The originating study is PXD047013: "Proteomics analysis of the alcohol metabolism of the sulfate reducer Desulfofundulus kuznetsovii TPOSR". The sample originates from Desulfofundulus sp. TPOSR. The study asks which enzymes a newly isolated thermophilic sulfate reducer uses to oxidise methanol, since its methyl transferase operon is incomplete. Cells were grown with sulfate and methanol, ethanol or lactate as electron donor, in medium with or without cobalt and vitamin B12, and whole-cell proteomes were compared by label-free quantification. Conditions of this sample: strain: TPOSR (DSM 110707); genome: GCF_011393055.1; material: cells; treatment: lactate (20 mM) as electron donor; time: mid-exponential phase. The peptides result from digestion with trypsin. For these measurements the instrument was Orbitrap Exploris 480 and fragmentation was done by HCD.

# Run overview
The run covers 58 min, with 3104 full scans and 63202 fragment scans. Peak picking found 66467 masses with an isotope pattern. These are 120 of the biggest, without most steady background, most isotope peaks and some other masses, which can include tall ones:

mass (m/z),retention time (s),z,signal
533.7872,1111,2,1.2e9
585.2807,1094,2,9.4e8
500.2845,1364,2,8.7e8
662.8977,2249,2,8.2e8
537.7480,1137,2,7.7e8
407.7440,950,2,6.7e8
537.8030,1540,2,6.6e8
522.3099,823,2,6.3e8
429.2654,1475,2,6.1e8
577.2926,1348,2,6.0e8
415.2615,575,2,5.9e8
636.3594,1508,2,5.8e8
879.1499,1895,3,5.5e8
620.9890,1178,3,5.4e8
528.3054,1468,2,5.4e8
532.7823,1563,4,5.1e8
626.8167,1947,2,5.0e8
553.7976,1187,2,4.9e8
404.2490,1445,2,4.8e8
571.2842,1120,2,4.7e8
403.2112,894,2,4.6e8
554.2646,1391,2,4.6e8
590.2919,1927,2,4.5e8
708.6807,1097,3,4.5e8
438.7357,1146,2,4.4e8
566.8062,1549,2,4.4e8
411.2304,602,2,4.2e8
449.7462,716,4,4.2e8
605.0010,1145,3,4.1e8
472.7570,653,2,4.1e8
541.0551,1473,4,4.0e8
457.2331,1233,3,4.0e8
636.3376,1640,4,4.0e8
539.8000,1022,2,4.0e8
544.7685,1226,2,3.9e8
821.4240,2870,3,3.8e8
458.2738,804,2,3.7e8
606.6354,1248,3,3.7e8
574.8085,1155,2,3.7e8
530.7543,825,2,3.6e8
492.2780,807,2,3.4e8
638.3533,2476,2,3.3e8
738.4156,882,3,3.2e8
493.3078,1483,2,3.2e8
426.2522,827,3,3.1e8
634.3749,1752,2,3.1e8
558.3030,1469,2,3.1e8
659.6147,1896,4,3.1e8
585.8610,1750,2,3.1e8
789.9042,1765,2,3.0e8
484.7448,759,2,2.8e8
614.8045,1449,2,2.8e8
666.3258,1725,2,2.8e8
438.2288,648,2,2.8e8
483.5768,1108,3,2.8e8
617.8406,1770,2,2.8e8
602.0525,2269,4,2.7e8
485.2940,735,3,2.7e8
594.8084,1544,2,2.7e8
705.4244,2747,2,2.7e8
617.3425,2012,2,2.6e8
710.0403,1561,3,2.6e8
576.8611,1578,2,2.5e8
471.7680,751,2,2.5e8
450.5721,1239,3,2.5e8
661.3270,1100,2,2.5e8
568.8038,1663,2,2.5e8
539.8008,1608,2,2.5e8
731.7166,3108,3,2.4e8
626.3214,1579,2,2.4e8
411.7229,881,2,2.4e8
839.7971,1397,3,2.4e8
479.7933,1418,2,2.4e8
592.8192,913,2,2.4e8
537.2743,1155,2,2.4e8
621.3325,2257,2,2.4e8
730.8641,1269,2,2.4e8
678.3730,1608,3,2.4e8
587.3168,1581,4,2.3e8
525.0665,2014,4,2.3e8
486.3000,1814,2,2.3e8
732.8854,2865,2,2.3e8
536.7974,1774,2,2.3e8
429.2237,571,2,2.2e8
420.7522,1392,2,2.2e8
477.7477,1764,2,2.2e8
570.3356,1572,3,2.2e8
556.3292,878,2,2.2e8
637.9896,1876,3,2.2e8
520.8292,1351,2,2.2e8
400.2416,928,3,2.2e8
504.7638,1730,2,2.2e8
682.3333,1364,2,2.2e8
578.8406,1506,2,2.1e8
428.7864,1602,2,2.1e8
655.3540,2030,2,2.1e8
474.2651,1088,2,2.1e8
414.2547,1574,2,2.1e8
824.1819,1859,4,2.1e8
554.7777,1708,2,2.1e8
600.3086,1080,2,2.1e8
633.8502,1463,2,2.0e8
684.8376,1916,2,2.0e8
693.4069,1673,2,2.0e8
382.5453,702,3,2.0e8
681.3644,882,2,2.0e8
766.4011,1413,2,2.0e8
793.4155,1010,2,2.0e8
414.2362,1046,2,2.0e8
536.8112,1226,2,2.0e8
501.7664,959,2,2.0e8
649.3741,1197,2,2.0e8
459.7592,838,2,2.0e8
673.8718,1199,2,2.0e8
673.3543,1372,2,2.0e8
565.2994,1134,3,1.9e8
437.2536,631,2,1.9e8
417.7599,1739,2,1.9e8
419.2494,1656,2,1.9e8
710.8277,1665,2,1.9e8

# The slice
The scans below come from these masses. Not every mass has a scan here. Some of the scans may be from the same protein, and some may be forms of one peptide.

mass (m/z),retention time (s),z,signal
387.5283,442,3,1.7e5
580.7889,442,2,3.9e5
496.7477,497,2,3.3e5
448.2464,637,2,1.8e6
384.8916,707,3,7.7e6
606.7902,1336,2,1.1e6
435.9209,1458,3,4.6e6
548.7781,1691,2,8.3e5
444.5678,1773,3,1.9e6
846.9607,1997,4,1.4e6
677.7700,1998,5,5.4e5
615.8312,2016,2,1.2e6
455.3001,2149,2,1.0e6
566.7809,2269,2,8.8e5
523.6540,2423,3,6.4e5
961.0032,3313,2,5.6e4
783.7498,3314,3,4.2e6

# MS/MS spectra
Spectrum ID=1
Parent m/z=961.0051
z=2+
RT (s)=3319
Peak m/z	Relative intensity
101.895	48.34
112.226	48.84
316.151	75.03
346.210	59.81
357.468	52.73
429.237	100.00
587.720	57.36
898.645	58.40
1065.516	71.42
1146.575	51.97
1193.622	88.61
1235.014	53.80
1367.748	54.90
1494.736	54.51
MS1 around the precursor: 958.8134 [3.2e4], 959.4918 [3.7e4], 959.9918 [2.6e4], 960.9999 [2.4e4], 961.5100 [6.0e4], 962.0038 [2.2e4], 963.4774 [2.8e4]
Assigned peaks: y3+ at 346.21, y9+ at 1065.52, y10+ at 1193.62, b3+ at 316.15, b4+ at 429.24
Candidate peptides: {"DSIIAEVKAQYEDIAQK": "fairly confident, 90%"}
From: Keratin, type II cytoskeletal 1 (KRT1, P04264, Homo sapiens) (or a close relative), a common contaminant

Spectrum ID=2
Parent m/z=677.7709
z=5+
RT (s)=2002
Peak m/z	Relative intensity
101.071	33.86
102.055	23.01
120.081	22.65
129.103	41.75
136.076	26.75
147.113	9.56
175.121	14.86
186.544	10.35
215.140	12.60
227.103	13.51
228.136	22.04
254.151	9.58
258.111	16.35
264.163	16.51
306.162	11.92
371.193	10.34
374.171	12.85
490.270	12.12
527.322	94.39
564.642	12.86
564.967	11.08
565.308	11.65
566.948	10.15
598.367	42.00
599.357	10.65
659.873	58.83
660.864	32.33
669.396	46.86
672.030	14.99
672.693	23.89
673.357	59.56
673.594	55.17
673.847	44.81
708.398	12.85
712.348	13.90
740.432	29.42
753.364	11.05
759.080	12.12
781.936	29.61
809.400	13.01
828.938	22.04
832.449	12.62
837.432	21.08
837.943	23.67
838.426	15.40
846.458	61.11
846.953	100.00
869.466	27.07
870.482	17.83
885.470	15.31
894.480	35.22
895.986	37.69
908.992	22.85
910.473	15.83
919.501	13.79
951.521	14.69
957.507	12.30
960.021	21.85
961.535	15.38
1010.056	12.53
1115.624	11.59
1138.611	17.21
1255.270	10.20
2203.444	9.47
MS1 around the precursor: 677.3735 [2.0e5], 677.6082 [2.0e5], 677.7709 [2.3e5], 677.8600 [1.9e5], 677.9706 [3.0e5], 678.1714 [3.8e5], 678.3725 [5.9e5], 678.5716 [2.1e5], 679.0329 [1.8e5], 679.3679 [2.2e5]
Assigned peaks: y1+ at 147.11, y5+ at 527.32, y5++ at 264.16, y6+ at 598.37, y7+ at 669.40, y8+ at 740.43, y9+ at 869.47, b11++ at 659.87, b12++ at 708.40, b13++ at 781.94, b14++ at 846.46, b14+++ at 564.64, b15++ at 895.99, b16++ at 960.02, b17+++ at 673.36, b19+++ at 759.08, y1-H2O+ at 129.10, y10-H2O++ at 490.27, b9-NH3+ at 1115.62, b14-H2O++ at 837.43, b14-NH3++ at 837.94, b16-NH3++ at 951.52, internal EP at 227.10, internal VQ at 228.14, internal QE at 258.11, internal QEI at 371.19, internal EPF at 374.17, imm(Q) at 101.07, imm(E) at 102.06, imm(F) at 120.08, b14++ isotope at 846.95
Candidate peptides: {"M[Oxidation]RKFKVLVNGEPFEVQVQEIQEAAAPPSVK": "fairly confident, 90%"}
From: Glutaconyl-CoA decarboxylase (SAMN02745219_00415, A0A1M6BJZ0, Desulfofundulus thermosubterraneus)

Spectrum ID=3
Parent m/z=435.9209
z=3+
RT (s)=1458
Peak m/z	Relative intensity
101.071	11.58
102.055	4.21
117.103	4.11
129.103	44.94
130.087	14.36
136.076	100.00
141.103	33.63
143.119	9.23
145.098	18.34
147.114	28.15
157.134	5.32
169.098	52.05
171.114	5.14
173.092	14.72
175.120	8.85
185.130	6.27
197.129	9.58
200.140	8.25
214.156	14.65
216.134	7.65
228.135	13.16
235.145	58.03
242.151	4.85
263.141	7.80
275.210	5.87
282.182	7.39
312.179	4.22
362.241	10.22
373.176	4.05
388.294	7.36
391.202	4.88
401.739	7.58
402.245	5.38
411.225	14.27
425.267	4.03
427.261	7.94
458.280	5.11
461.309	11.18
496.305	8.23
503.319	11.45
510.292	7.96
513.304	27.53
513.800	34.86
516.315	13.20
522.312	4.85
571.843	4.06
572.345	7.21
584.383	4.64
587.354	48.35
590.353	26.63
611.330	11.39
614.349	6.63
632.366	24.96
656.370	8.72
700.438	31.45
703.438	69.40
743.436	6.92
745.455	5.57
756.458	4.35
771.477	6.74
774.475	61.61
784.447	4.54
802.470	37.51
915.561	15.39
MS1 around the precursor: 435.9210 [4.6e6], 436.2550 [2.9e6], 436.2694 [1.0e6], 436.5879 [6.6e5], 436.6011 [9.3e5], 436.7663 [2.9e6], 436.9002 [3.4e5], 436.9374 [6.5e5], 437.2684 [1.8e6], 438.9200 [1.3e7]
Assigned peaks: y1+ at 147.11, y3+ at 388.29, y4+ at 503.32, y5+ at 632.37, y6+ at 745.46, y7+ at 802.47, y7++ at 401.74, y8+ at 915.56, y8++ at 458.28, y9++ at 522.31, y10++ at 571.84, b2+ at 263.14, b3+ at 391.20, y1-H2O+ at 129.10, y1-NH3+ at 130.09, y5-H2O+ at 614.35, y9-H2O++ at 513.30, y9-NH3++ at 513.80, a2+ at 235.15, internal EDK at 373.18, imm(Q) at 101.07, imm(E) at 102.06, imm(Y) at 136.08
Candidate peptides: {"YVQLGLEDKIK": "confident, 99%"}
From: Quinone-modifying oxidoreductase subunit QmoC (SAMN02745219_03062, A0A1M6L5C9, Desulfofundulus thermosubterraneus)

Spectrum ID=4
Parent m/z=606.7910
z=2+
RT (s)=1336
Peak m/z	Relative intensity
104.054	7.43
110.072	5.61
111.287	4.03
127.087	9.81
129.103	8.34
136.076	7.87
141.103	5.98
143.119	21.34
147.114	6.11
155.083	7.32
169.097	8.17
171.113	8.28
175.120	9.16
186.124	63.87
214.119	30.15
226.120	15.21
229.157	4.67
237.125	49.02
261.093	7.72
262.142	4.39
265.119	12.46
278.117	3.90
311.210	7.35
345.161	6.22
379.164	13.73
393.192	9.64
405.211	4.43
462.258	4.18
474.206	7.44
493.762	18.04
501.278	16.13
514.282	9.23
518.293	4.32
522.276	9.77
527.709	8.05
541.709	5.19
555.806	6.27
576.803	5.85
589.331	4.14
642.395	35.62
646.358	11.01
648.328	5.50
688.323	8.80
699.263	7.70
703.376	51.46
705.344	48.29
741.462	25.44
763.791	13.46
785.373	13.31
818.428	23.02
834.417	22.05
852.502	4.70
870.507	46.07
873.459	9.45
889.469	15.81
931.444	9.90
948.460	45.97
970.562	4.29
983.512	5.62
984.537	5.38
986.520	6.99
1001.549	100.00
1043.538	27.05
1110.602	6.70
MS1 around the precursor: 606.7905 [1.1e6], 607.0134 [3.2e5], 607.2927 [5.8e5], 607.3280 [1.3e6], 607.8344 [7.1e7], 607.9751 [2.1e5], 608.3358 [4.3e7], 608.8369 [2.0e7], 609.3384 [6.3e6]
Assigned peaks: nothing assigned
Candidate peptides: no peptide assigned

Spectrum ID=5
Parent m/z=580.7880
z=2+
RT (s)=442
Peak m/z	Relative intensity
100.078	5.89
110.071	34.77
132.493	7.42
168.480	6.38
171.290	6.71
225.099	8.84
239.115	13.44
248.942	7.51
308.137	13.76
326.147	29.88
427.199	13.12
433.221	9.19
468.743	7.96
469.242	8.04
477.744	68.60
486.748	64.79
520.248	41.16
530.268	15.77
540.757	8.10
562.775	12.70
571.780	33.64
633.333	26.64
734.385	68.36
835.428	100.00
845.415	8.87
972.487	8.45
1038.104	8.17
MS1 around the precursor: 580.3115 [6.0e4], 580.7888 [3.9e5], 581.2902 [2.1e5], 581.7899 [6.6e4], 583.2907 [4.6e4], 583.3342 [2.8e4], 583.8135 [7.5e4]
Assigned peaks: y5+ at 433.22, y6+ at 520.25, y7+ at 633.33, y8+ at 734.39, y9+ at 835.43, y10+ at 972.49, y10++ at 486.75, y11++ at 530.27, b3+ at 326.15, b4+ at 427.20, y10-H2O++ at 477.74, b3-H2O+ at 308.14, prec-H2O++ at 571.78, internal SH at 225.10, internal HT at 239.12, imm(H) at 110.07
Candidate peptides: {"TSHTTISGGGSR": "confident, 99%"}
From: Keratin, type II cytoskeletal 1 (KRT1, P04264, Homo sapiens) (or a close relative), a common contaminant

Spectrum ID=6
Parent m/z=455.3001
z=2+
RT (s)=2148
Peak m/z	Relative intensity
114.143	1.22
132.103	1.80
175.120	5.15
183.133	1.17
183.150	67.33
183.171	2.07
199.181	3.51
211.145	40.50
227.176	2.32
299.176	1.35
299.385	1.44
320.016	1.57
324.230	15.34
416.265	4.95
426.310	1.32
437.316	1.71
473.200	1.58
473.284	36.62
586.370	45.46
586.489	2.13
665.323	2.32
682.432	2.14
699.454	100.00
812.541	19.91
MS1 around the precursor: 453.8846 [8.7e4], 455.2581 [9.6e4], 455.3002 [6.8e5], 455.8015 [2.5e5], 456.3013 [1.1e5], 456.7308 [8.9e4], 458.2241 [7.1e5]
Assigned peaks: nothing assigned
Candidate peptides: not identified

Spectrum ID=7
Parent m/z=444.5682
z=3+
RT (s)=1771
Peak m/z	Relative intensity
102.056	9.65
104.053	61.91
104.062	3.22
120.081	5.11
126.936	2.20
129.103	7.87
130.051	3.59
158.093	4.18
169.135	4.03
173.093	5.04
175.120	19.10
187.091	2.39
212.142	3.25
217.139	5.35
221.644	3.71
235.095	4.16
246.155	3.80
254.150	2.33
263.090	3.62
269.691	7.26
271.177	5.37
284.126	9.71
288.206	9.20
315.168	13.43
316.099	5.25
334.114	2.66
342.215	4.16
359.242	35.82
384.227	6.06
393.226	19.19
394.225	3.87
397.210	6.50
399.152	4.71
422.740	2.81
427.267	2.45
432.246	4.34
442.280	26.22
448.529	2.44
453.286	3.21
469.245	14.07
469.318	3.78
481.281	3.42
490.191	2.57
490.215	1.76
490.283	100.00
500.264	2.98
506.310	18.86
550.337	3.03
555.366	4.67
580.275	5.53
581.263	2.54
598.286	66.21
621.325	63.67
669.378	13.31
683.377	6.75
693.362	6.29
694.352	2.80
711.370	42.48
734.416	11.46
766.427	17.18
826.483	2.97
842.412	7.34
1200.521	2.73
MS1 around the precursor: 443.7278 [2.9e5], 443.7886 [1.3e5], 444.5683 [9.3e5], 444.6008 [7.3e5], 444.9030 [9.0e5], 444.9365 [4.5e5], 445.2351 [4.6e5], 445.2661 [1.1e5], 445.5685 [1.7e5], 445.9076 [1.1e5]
Assigned peaks: y1+ at 175.12, y2+ at 288.21, y3+ at 359.24, y4+ at 490.28, y5+ at 621.33, y6+ at 734.42, b3+ at 315.17, b5+ at 469.25, b6+ at 598.29, b7+ at 711.37, b8+ at 842.41, y1-NH3+ at 158.09, y2-NH3+ at 271.18, y3-NH3+ at 342.22, y9-H2O++ at 500.26, b6-H2O+ at 580.28, b6-NH3+ at 581.26, b7-H2O+ at 693.36, a7+ at 683.38, internal MM-CO at 235.10, internal MM at 263.09, internal ADP at 284.13, internal PGEL at 397.21, internal DPGE at 399.15, imm(E) at 102.06, imm(M) at 104.05
Candidate peptides: {"KADPGELMMALR": "confident, 99%"}
From: Quinone-modifying oxidoreductase subunit QmoC (SAMN02745219_03062, A0A1M6L5C9, Desulfofundulus thermosubterraneus)
Looks chimeric with: IKNLPPYLFAR, charge 3, m/z 444.60; its peaks: y2+ at 246.16, y3+ at 393.23, b4+ at 469.32, y4+ at 506.31, y5+ at 669.38, y6+ at 766.43, b7+ at 826.48

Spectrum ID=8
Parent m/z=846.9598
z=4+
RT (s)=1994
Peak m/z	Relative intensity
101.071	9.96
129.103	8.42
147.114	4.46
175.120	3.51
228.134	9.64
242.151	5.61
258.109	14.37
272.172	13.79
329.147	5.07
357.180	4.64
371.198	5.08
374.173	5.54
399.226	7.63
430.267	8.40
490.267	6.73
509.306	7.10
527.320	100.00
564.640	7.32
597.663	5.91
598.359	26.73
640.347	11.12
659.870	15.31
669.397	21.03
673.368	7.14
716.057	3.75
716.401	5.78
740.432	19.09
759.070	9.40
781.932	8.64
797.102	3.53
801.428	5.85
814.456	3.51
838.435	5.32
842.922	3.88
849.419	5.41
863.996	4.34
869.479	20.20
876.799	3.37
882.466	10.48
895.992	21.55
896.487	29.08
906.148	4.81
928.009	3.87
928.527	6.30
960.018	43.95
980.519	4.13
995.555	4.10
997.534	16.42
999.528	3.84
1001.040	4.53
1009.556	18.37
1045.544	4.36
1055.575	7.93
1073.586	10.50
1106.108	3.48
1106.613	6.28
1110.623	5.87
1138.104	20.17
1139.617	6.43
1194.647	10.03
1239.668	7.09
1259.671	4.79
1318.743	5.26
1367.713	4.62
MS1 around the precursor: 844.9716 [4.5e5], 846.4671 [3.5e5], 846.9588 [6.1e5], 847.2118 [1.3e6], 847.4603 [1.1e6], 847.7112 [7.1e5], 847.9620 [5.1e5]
The same neutral mass as scan 2, at another charge and at about the same time. The peaks in common include that scan's b17+++, b19+++, y1+, y5+, y6+, y7+, y8+ and y9+.
Assigned peaks: y1+ at 147.11, y4+ at 430.27, y5+ at 527.32, y6+ at 598.36, y7+ at 669.40, y8+ at 740.43, y9+ at 869.48, y10+ at 997.53, y11+ at 1110.62, y12+ at 1239.67, y13+ at 1367.71, b11+ at 1318.74, b11++ at 659.87, b13++ at 781.93, b14+++ at 564.64, b15++ at 895.99, b15+++ at 597.66, b16++ at 960.02, b16+++ at 640.35, b17++ at 1009.56, b17+++ at 673.37, b18++ at 1073.59, b18+++ at 716.06, b19++ at 1138.10, b19+++ at 759.07, b20++ at 1194.65, b22+++ at 882.47, b23+++ at 906.15, y1-H2O+ at 129.10, y5-H2O+ at 509.31, y10-NH3+ at 980.52, y10-H2O++ at 490.27, b17-NH3++ at 1001.04, internal VQ at 228.13, internal IQ at 242.15, internal QE at 258.11, internal QEA at 329.15, internal EVQ at 357.18, internal EPF at 374.17, imm(Q) at 101.07, b15++ isotope at 896.49
Candidate peptides: {"M[Oxidation]RKFKVLVNGEPFEVQVQEIQEAAAPPSVK": "confident, 99%"}
From: Glutaconyl-CoA decarboxylase (SAMN02745219_00415, A0A1M6BJZ0, Desulfofundulus thermosubterraneus)

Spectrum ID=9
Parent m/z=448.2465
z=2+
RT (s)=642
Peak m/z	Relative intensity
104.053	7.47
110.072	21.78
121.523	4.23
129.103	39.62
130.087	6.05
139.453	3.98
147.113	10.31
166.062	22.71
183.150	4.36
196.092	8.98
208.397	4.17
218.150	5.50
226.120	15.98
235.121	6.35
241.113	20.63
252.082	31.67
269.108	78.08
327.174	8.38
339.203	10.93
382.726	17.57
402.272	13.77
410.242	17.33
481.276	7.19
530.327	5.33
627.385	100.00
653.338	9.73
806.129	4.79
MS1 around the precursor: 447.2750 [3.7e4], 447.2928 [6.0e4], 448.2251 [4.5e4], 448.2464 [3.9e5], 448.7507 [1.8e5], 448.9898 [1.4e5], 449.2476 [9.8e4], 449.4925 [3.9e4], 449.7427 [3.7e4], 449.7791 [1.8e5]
Assigned peaks: y1+ at 147.11, y2+ at 218.15, y4+ at 402.27, y5+ at 530.33, y6+ at 627.39, y7++ at 382.73, b2+ at 269.11, y1-H2O+ at 129.10, y1-NH3+ at 130.09, a2+ at 241.11, internal PQ at 226.12, internal HP at 235.12, internal PQL at 339.20, internal PQLA at 410.24, internal PQLAA at 481.28, imm(M) at 104.05, imm(H) at 110.07
Candidate peptides: {"MHPQLAAK": "confident, 99%"}
From: Cyclic nucleotide-binding domain-containing protein (SAMN02745219_00165, A0A1M6AJ54, Desulfofundulus thermosubterraneus)

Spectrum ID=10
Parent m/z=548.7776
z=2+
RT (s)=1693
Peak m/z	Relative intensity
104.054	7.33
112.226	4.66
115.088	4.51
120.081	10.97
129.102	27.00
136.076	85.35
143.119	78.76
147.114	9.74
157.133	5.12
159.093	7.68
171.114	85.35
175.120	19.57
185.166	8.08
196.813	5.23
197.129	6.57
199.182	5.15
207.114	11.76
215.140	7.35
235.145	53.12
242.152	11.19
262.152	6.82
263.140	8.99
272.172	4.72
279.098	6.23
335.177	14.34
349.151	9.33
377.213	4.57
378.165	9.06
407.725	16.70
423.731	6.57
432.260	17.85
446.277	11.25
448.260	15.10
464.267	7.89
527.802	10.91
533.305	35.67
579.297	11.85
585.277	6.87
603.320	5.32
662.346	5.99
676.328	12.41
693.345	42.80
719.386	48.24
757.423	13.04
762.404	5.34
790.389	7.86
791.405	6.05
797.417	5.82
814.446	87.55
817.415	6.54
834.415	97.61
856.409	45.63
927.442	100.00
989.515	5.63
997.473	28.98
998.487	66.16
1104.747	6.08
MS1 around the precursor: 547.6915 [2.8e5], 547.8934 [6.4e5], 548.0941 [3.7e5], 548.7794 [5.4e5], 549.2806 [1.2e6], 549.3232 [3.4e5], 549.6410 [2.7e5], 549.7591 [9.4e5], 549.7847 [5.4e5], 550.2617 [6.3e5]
Assigned peaks: y1+ at 175.12, y2+ at 262.15, y4+ at 432.26, y5+ at 533.31, y6+ at 719.39, y7+ at 834.42, y8+ at 997.47, b2+ at 263.14, b3+ at 378.17, a2+ at 235.15, imm(Y) at 136.08, imm(W) at 159.09
Candidate peptides: {"VYDWTGLSR": "confident, 99%"}
From: Quinone-modifying oxidoreductase subunit QmoC (SAMN02745219_03062, A0A1M6L5C9, Desulfofundulus thermosubterraneus)

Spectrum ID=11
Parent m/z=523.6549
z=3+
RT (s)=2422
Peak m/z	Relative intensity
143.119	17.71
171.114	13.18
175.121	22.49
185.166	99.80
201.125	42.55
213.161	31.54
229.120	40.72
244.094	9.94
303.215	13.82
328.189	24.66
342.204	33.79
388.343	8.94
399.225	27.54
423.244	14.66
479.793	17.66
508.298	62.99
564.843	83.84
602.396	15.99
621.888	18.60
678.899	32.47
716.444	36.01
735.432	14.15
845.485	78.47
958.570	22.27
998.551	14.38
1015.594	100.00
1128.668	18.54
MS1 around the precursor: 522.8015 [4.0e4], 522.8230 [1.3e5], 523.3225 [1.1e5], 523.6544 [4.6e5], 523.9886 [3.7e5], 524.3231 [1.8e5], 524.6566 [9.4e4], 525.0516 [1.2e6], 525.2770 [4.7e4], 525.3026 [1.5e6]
Assigned peaks: y1+ at 175.12, y2+ at 303.22, y5+ at 602.40, y6+ at 716.44, y7+ at 845.49, y7++ at 423.24, y8+ at 958.57, y8++ at 479.79, y9+ at 1015.59, y9++ at 508.30, y10+ at 1128.67, y10++ at 564.84, y12++ at 678.90, y13++ at 735.43, b2+ at 213.16, b3+ at 328.19, y9-NH3+ at 998.55, a2+ at 185.17, internal LG-CO at 143.12, internal LG at 171.11, internal SL at 201.13, internal LD at 229.12, internal EN at 244.09, internal LDL at 342.20, internal DLLG at 399.23
Candidate peptides: {"VLDLLGIENSLVKR": "confident, 99%"}
From: Flavin prenyltransferase UbiX (ubiX, A0A1M6A7S6, Desulfofundulus thermosubterraneus)

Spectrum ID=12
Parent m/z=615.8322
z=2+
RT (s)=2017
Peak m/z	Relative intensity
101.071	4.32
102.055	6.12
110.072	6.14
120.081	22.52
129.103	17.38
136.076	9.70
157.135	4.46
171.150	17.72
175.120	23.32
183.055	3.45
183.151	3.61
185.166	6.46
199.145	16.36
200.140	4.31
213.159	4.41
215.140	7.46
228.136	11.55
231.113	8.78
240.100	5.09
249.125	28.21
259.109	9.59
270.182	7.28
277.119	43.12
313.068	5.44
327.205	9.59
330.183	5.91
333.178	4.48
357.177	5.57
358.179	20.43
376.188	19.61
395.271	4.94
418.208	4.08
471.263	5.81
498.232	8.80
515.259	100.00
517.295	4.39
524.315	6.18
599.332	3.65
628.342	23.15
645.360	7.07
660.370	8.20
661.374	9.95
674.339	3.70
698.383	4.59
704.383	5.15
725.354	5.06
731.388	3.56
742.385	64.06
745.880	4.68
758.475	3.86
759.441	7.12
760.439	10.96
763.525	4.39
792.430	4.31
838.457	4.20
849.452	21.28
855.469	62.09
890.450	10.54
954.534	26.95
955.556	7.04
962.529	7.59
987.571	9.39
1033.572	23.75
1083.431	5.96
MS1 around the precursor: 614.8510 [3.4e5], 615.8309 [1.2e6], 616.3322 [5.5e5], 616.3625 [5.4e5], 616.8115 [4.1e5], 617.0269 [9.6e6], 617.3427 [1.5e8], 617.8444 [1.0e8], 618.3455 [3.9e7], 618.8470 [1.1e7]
Assigned peaks: y1+ at 175.12, y4+ at 418.21, y5+ at 515.26, y6+ at 628.34, y7+ at 742.39, y8+ at 855.47, y9+ at 954.53, b2+ at 277.12, b3+ at 376.19, y5-NH3+ at 498.23, y7-NH3+ at 725.35, b2-H2O+ at 259.11, b3-H2O+ at 358.18, b4-H2O+ at 471.26, b6-H2O+ at 698.38, a1+ at 102.06, a2+ at 249.13, internal VL-CO at 185.17, internal LN-CO at 200.14, internal VL at 213.16, internal LN at 228.14, internal VLN at 327.21, imm(F) at 120.08
Candidate peptides: {"EFVLNIPGADR": "confident, 99%"}
From: Flavin reductase family protein (GFC01_08730, A0A6N7IS62, Desulfofundulus thermobenzoicus)
Looks chimeric with: VVALGFQLAEGK, charge 2, m/z 616.36; its peaks: b2+ at 199.15, b3+ at 270.18, y3+ at 333.18, y5+ at 517.30, y6+ at 645.36, y7+ at 792.43, y8+ at 849.45, y9+ at 962.53, y10+ at 1033.57

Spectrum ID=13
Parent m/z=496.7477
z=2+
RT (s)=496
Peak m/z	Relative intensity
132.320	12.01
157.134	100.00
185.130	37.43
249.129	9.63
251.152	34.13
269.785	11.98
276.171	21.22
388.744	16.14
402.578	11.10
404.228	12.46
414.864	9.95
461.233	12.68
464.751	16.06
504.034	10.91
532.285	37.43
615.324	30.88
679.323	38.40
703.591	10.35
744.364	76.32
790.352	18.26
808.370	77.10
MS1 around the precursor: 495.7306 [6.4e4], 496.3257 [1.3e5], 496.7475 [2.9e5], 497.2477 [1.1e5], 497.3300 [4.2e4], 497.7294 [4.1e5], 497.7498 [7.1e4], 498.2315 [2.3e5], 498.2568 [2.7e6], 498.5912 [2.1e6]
Assigned peaks: y2+ at 276.17, y3+ at 404.23, y4+ at 532.29, y5+ at 679.32, y6+ at 808.37, y7++ at 461.23, b2+ at 185.13, y5-CH4SO+ at 615.32, y6-H2O+ at 790.35, a2+ at 157.13, prec-CH4SO++ at 464.75
Candidate peptides: {"ALEM[Oxidation]QQTR": "confident, 99%"}
From: Quinone-modifying oxidoreductase subunit QmoC (SAMN02745219_03062, A0A1M6L5C9, Desulfofundulus thermosubterraneus)

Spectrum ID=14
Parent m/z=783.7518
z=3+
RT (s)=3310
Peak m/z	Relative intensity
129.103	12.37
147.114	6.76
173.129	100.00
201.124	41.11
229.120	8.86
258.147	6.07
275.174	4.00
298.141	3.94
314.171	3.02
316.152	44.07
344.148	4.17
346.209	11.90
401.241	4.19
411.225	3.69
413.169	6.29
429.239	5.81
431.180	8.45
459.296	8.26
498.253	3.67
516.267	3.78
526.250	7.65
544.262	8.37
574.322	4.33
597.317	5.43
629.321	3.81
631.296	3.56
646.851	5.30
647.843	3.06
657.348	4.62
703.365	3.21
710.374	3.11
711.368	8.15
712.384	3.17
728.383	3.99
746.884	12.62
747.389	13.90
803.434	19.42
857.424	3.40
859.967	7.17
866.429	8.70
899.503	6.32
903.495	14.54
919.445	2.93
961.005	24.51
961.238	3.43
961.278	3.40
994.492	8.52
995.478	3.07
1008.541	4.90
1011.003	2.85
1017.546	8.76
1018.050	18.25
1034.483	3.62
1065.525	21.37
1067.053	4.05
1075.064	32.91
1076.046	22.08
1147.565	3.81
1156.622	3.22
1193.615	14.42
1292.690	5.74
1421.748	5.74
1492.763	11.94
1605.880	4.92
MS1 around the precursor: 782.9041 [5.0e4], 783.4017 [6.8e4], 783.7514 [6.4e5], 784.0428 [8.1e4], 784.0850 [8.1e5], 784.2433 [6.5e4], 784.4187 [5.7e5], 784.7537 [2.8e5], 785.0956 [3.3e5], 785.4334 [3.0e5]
Compared with scan 1, the neutral mass is about 428.24 Da heavier. The two peak together, so the shorter may have broken off the longer in the ion source. The peaks in common include scan 1's y3+, y9+ and y10+.
Assigned peaks: y1+ at 147.11, y2+ at 275.17, y3+ at 346.21, y4+ at 459.30, y5+ at 574.32, y6+ at 703.37, y7+ at 866.43, y8+ at 994.49, y9+ at 1065.53, y10+ at 1193.62, y10++ at 597.32, y11+ at 1292.69, y11++ at 646.85, y12+ at 1421.75, y12++ at 711.37, y13+ at 1492.76, y13++ at 746.88, y14+ at 1605.88, y14++ at 803.43, y15++ at 859.97, y16++ at 903.50, y17++ at 961.01, y18++ at 1017.55, y19++ at 1075.06, b2+ at 201.12, b3+ at 316.15, b4+ at 429.24, b5+ at 544.26, b6+ at 631.30, b11+ at 1156.62, y1-H2O+ at 129.10, y2-NH3+ at 258.15, y18-H2O++ at 1008.54, b3-H2O+ at 298.14, b4-H2O+ at 411.23, b5-H2O+ at 526.25, a2+ at 173.13, a4+ at 401.24, a5+ at 516.27, internal LD at 229.12, internal IAE at 314.17, internal DLD at 344.15, internal DLDS at 431.18, y13++ isotope at 747.39, y18++ isotope at 1018.05
Candidate peptides: {"SLDLDSIIAEVKAQYEDIAQK": "confident, 99%"}
From: Keratin, type II cytoskeletal 1 (KRT1, P04264, Homo sapiens) (or a close relative), a common contaminant

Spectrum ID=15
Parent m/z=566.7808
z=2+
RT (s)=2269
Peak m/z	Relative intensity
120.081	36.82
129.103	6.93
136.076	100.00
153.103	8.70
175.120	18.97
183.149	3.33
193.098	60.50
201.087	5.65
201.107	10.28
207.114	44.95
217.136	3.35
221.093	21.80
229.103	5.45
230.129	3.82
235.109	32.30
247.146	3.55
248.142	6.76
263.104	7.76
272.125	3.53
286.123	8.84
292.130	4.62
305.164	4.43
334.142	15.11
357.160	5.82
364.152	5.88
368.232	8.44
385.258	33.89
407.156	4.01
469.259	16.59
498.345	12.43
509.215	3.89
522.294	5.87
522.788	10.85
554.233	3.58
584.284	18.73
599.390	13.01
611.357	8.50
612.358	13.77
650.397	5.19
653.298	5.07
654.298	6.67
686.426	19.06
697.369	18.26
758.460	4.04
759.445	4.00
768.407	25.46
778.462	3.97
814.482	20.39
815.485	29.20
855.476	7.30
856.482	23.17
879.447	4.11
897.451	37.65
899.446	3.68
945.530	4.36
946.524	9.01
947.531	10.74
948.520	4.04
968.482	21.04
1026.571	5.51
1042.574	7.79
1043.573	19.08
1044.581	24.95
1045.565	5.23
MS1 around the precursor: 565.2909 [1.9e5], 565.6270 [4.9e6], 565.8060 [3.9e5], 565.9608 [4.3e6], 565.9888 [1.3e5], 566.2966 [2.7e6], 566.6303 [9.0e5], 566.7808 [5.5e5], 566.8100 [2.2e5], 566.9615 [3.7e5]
Assigned peaks: y1+ at 175.12, y3+ at 469.26, y4+ at 584.28, y5+ at 697.37, y6+ at 768.41, y7+ at 897.45, y8+ at 968.48, b2+ at 235.11, b3+ at 364.15, y2-NH3+ at 305.16, y7-H2O+ at 879.45, a2+ at 207.11, internal AE at 201.09, internal DF at 263.10, internal AEA at 272.13, imm(F) at 120.08, imm(Y) at 136.08
Candidate peptides: {"YAEALDFFR picked at isotope +1": "confident, 99%"}
From: Cyclic nucleotide-binding domain-containing protein (SAMN02745219_00165, A0A1M6AJ54, Desulfofundulus thermosubterraneus)

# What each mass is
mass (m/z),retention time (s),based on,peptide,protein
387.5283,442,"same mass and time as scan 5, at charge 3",TSHTTISGGGSR,"KRT1 of Homo sapiens (or a close relative), a contaminant"
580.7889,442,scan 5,TSHTTISGGGSR,"KRT1 of Homo sapiens (or a close relative), a contaminant"
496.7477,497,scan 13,ALEM[Oxidation]QQTR,Quinone-modifying oxidoreductase subunit QmoC (A0A1M6L5C9)
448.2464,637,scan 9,MHPQLAAK,Cyclic nucleotide-binding domain-containing protein (A0A1M6AJ54)
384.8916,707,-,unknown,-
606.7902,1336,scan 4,unknown,-
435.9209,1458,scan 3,YVQLGLEDKIK,Quinone-modifying oxidoreductase subunit QmoC (A0A1M6L5C9)
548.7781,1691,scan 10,VYDWTGLSR,Quinone-modifying oxidoreductase subunit QmoC (A0A1M6L5C9)
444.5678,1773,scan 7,KADPGELMMALR,Quinone-modifying oxidoreductase subunit QmoC (A0A1M6L5C9)
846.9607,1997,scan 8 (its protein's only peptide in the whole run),M[Oxidation]RKFKVLVNGEPFEVQVQEIQEAAAPPSVK,Glutaconyl-CoA decarboxylase (A0A1M6BJZ0) (rests on one peptide)
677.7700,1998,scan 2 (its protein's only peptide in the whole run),M[Oxidation]RKFKVLVNGEPFEVQVQEIQEAAAPPSVK,Glutaconyl-CoA decarboxylase (A0A1M6BJZ0) (rests on one peptide)
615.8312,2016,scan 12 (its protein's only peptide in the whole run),EFVLNIPGADR,Flavin reductase family protein (A0A6N7IS62) (rests on one peptide)
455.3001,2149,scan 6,unknown,-
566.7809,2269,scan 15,YAEALDFFR picked at isotope +1,Cyclic nucleotide-binding domain-containing protein (A0A1M6AJ54)
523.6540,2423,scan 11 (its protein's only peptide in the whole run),VLDLLGIENSLVKR,ubiX (rests on one peptide)
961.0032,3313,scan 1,DSIIAEVKAQYEDIAQK,"KRT1 of Homo sapiens (or a close relative), a contaminant"
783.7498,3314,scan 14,SLDLDSIIAEVKAQYEDIAQK,"KRT1 of Homo sapiens (or a close relative), a contaminant"

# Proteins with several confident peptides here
- Scans 1, 5 and 14: 3 peptides of Keratin, type II cytoskeletal 1 (KRT1, P04264, Homo sapiens), a common contaminant. These scans cover residues 344-364 and 507-518 of its 644 residues.
- Scans 3, 7, 10 and 13: 4 peptides of Quinone-modifying oxidoreductase subunit QmoC (SAMN02745219_03062, A0A1M6L5C9, Desulfofundulus thermosubterraneus). These scans cover residues 49-59, 80-91, 97-105 and 364-371 of its 381 residues.
- Scans 9 and 15: 2 peptides of Cyclic nucleotide-binding domain-containing protein (SAMN02745219_00165, A0A1M6AJ54, Desulfofundulus thermosubterraneus). These scans cover residues 96-103 and 310-318 of its 363 residues.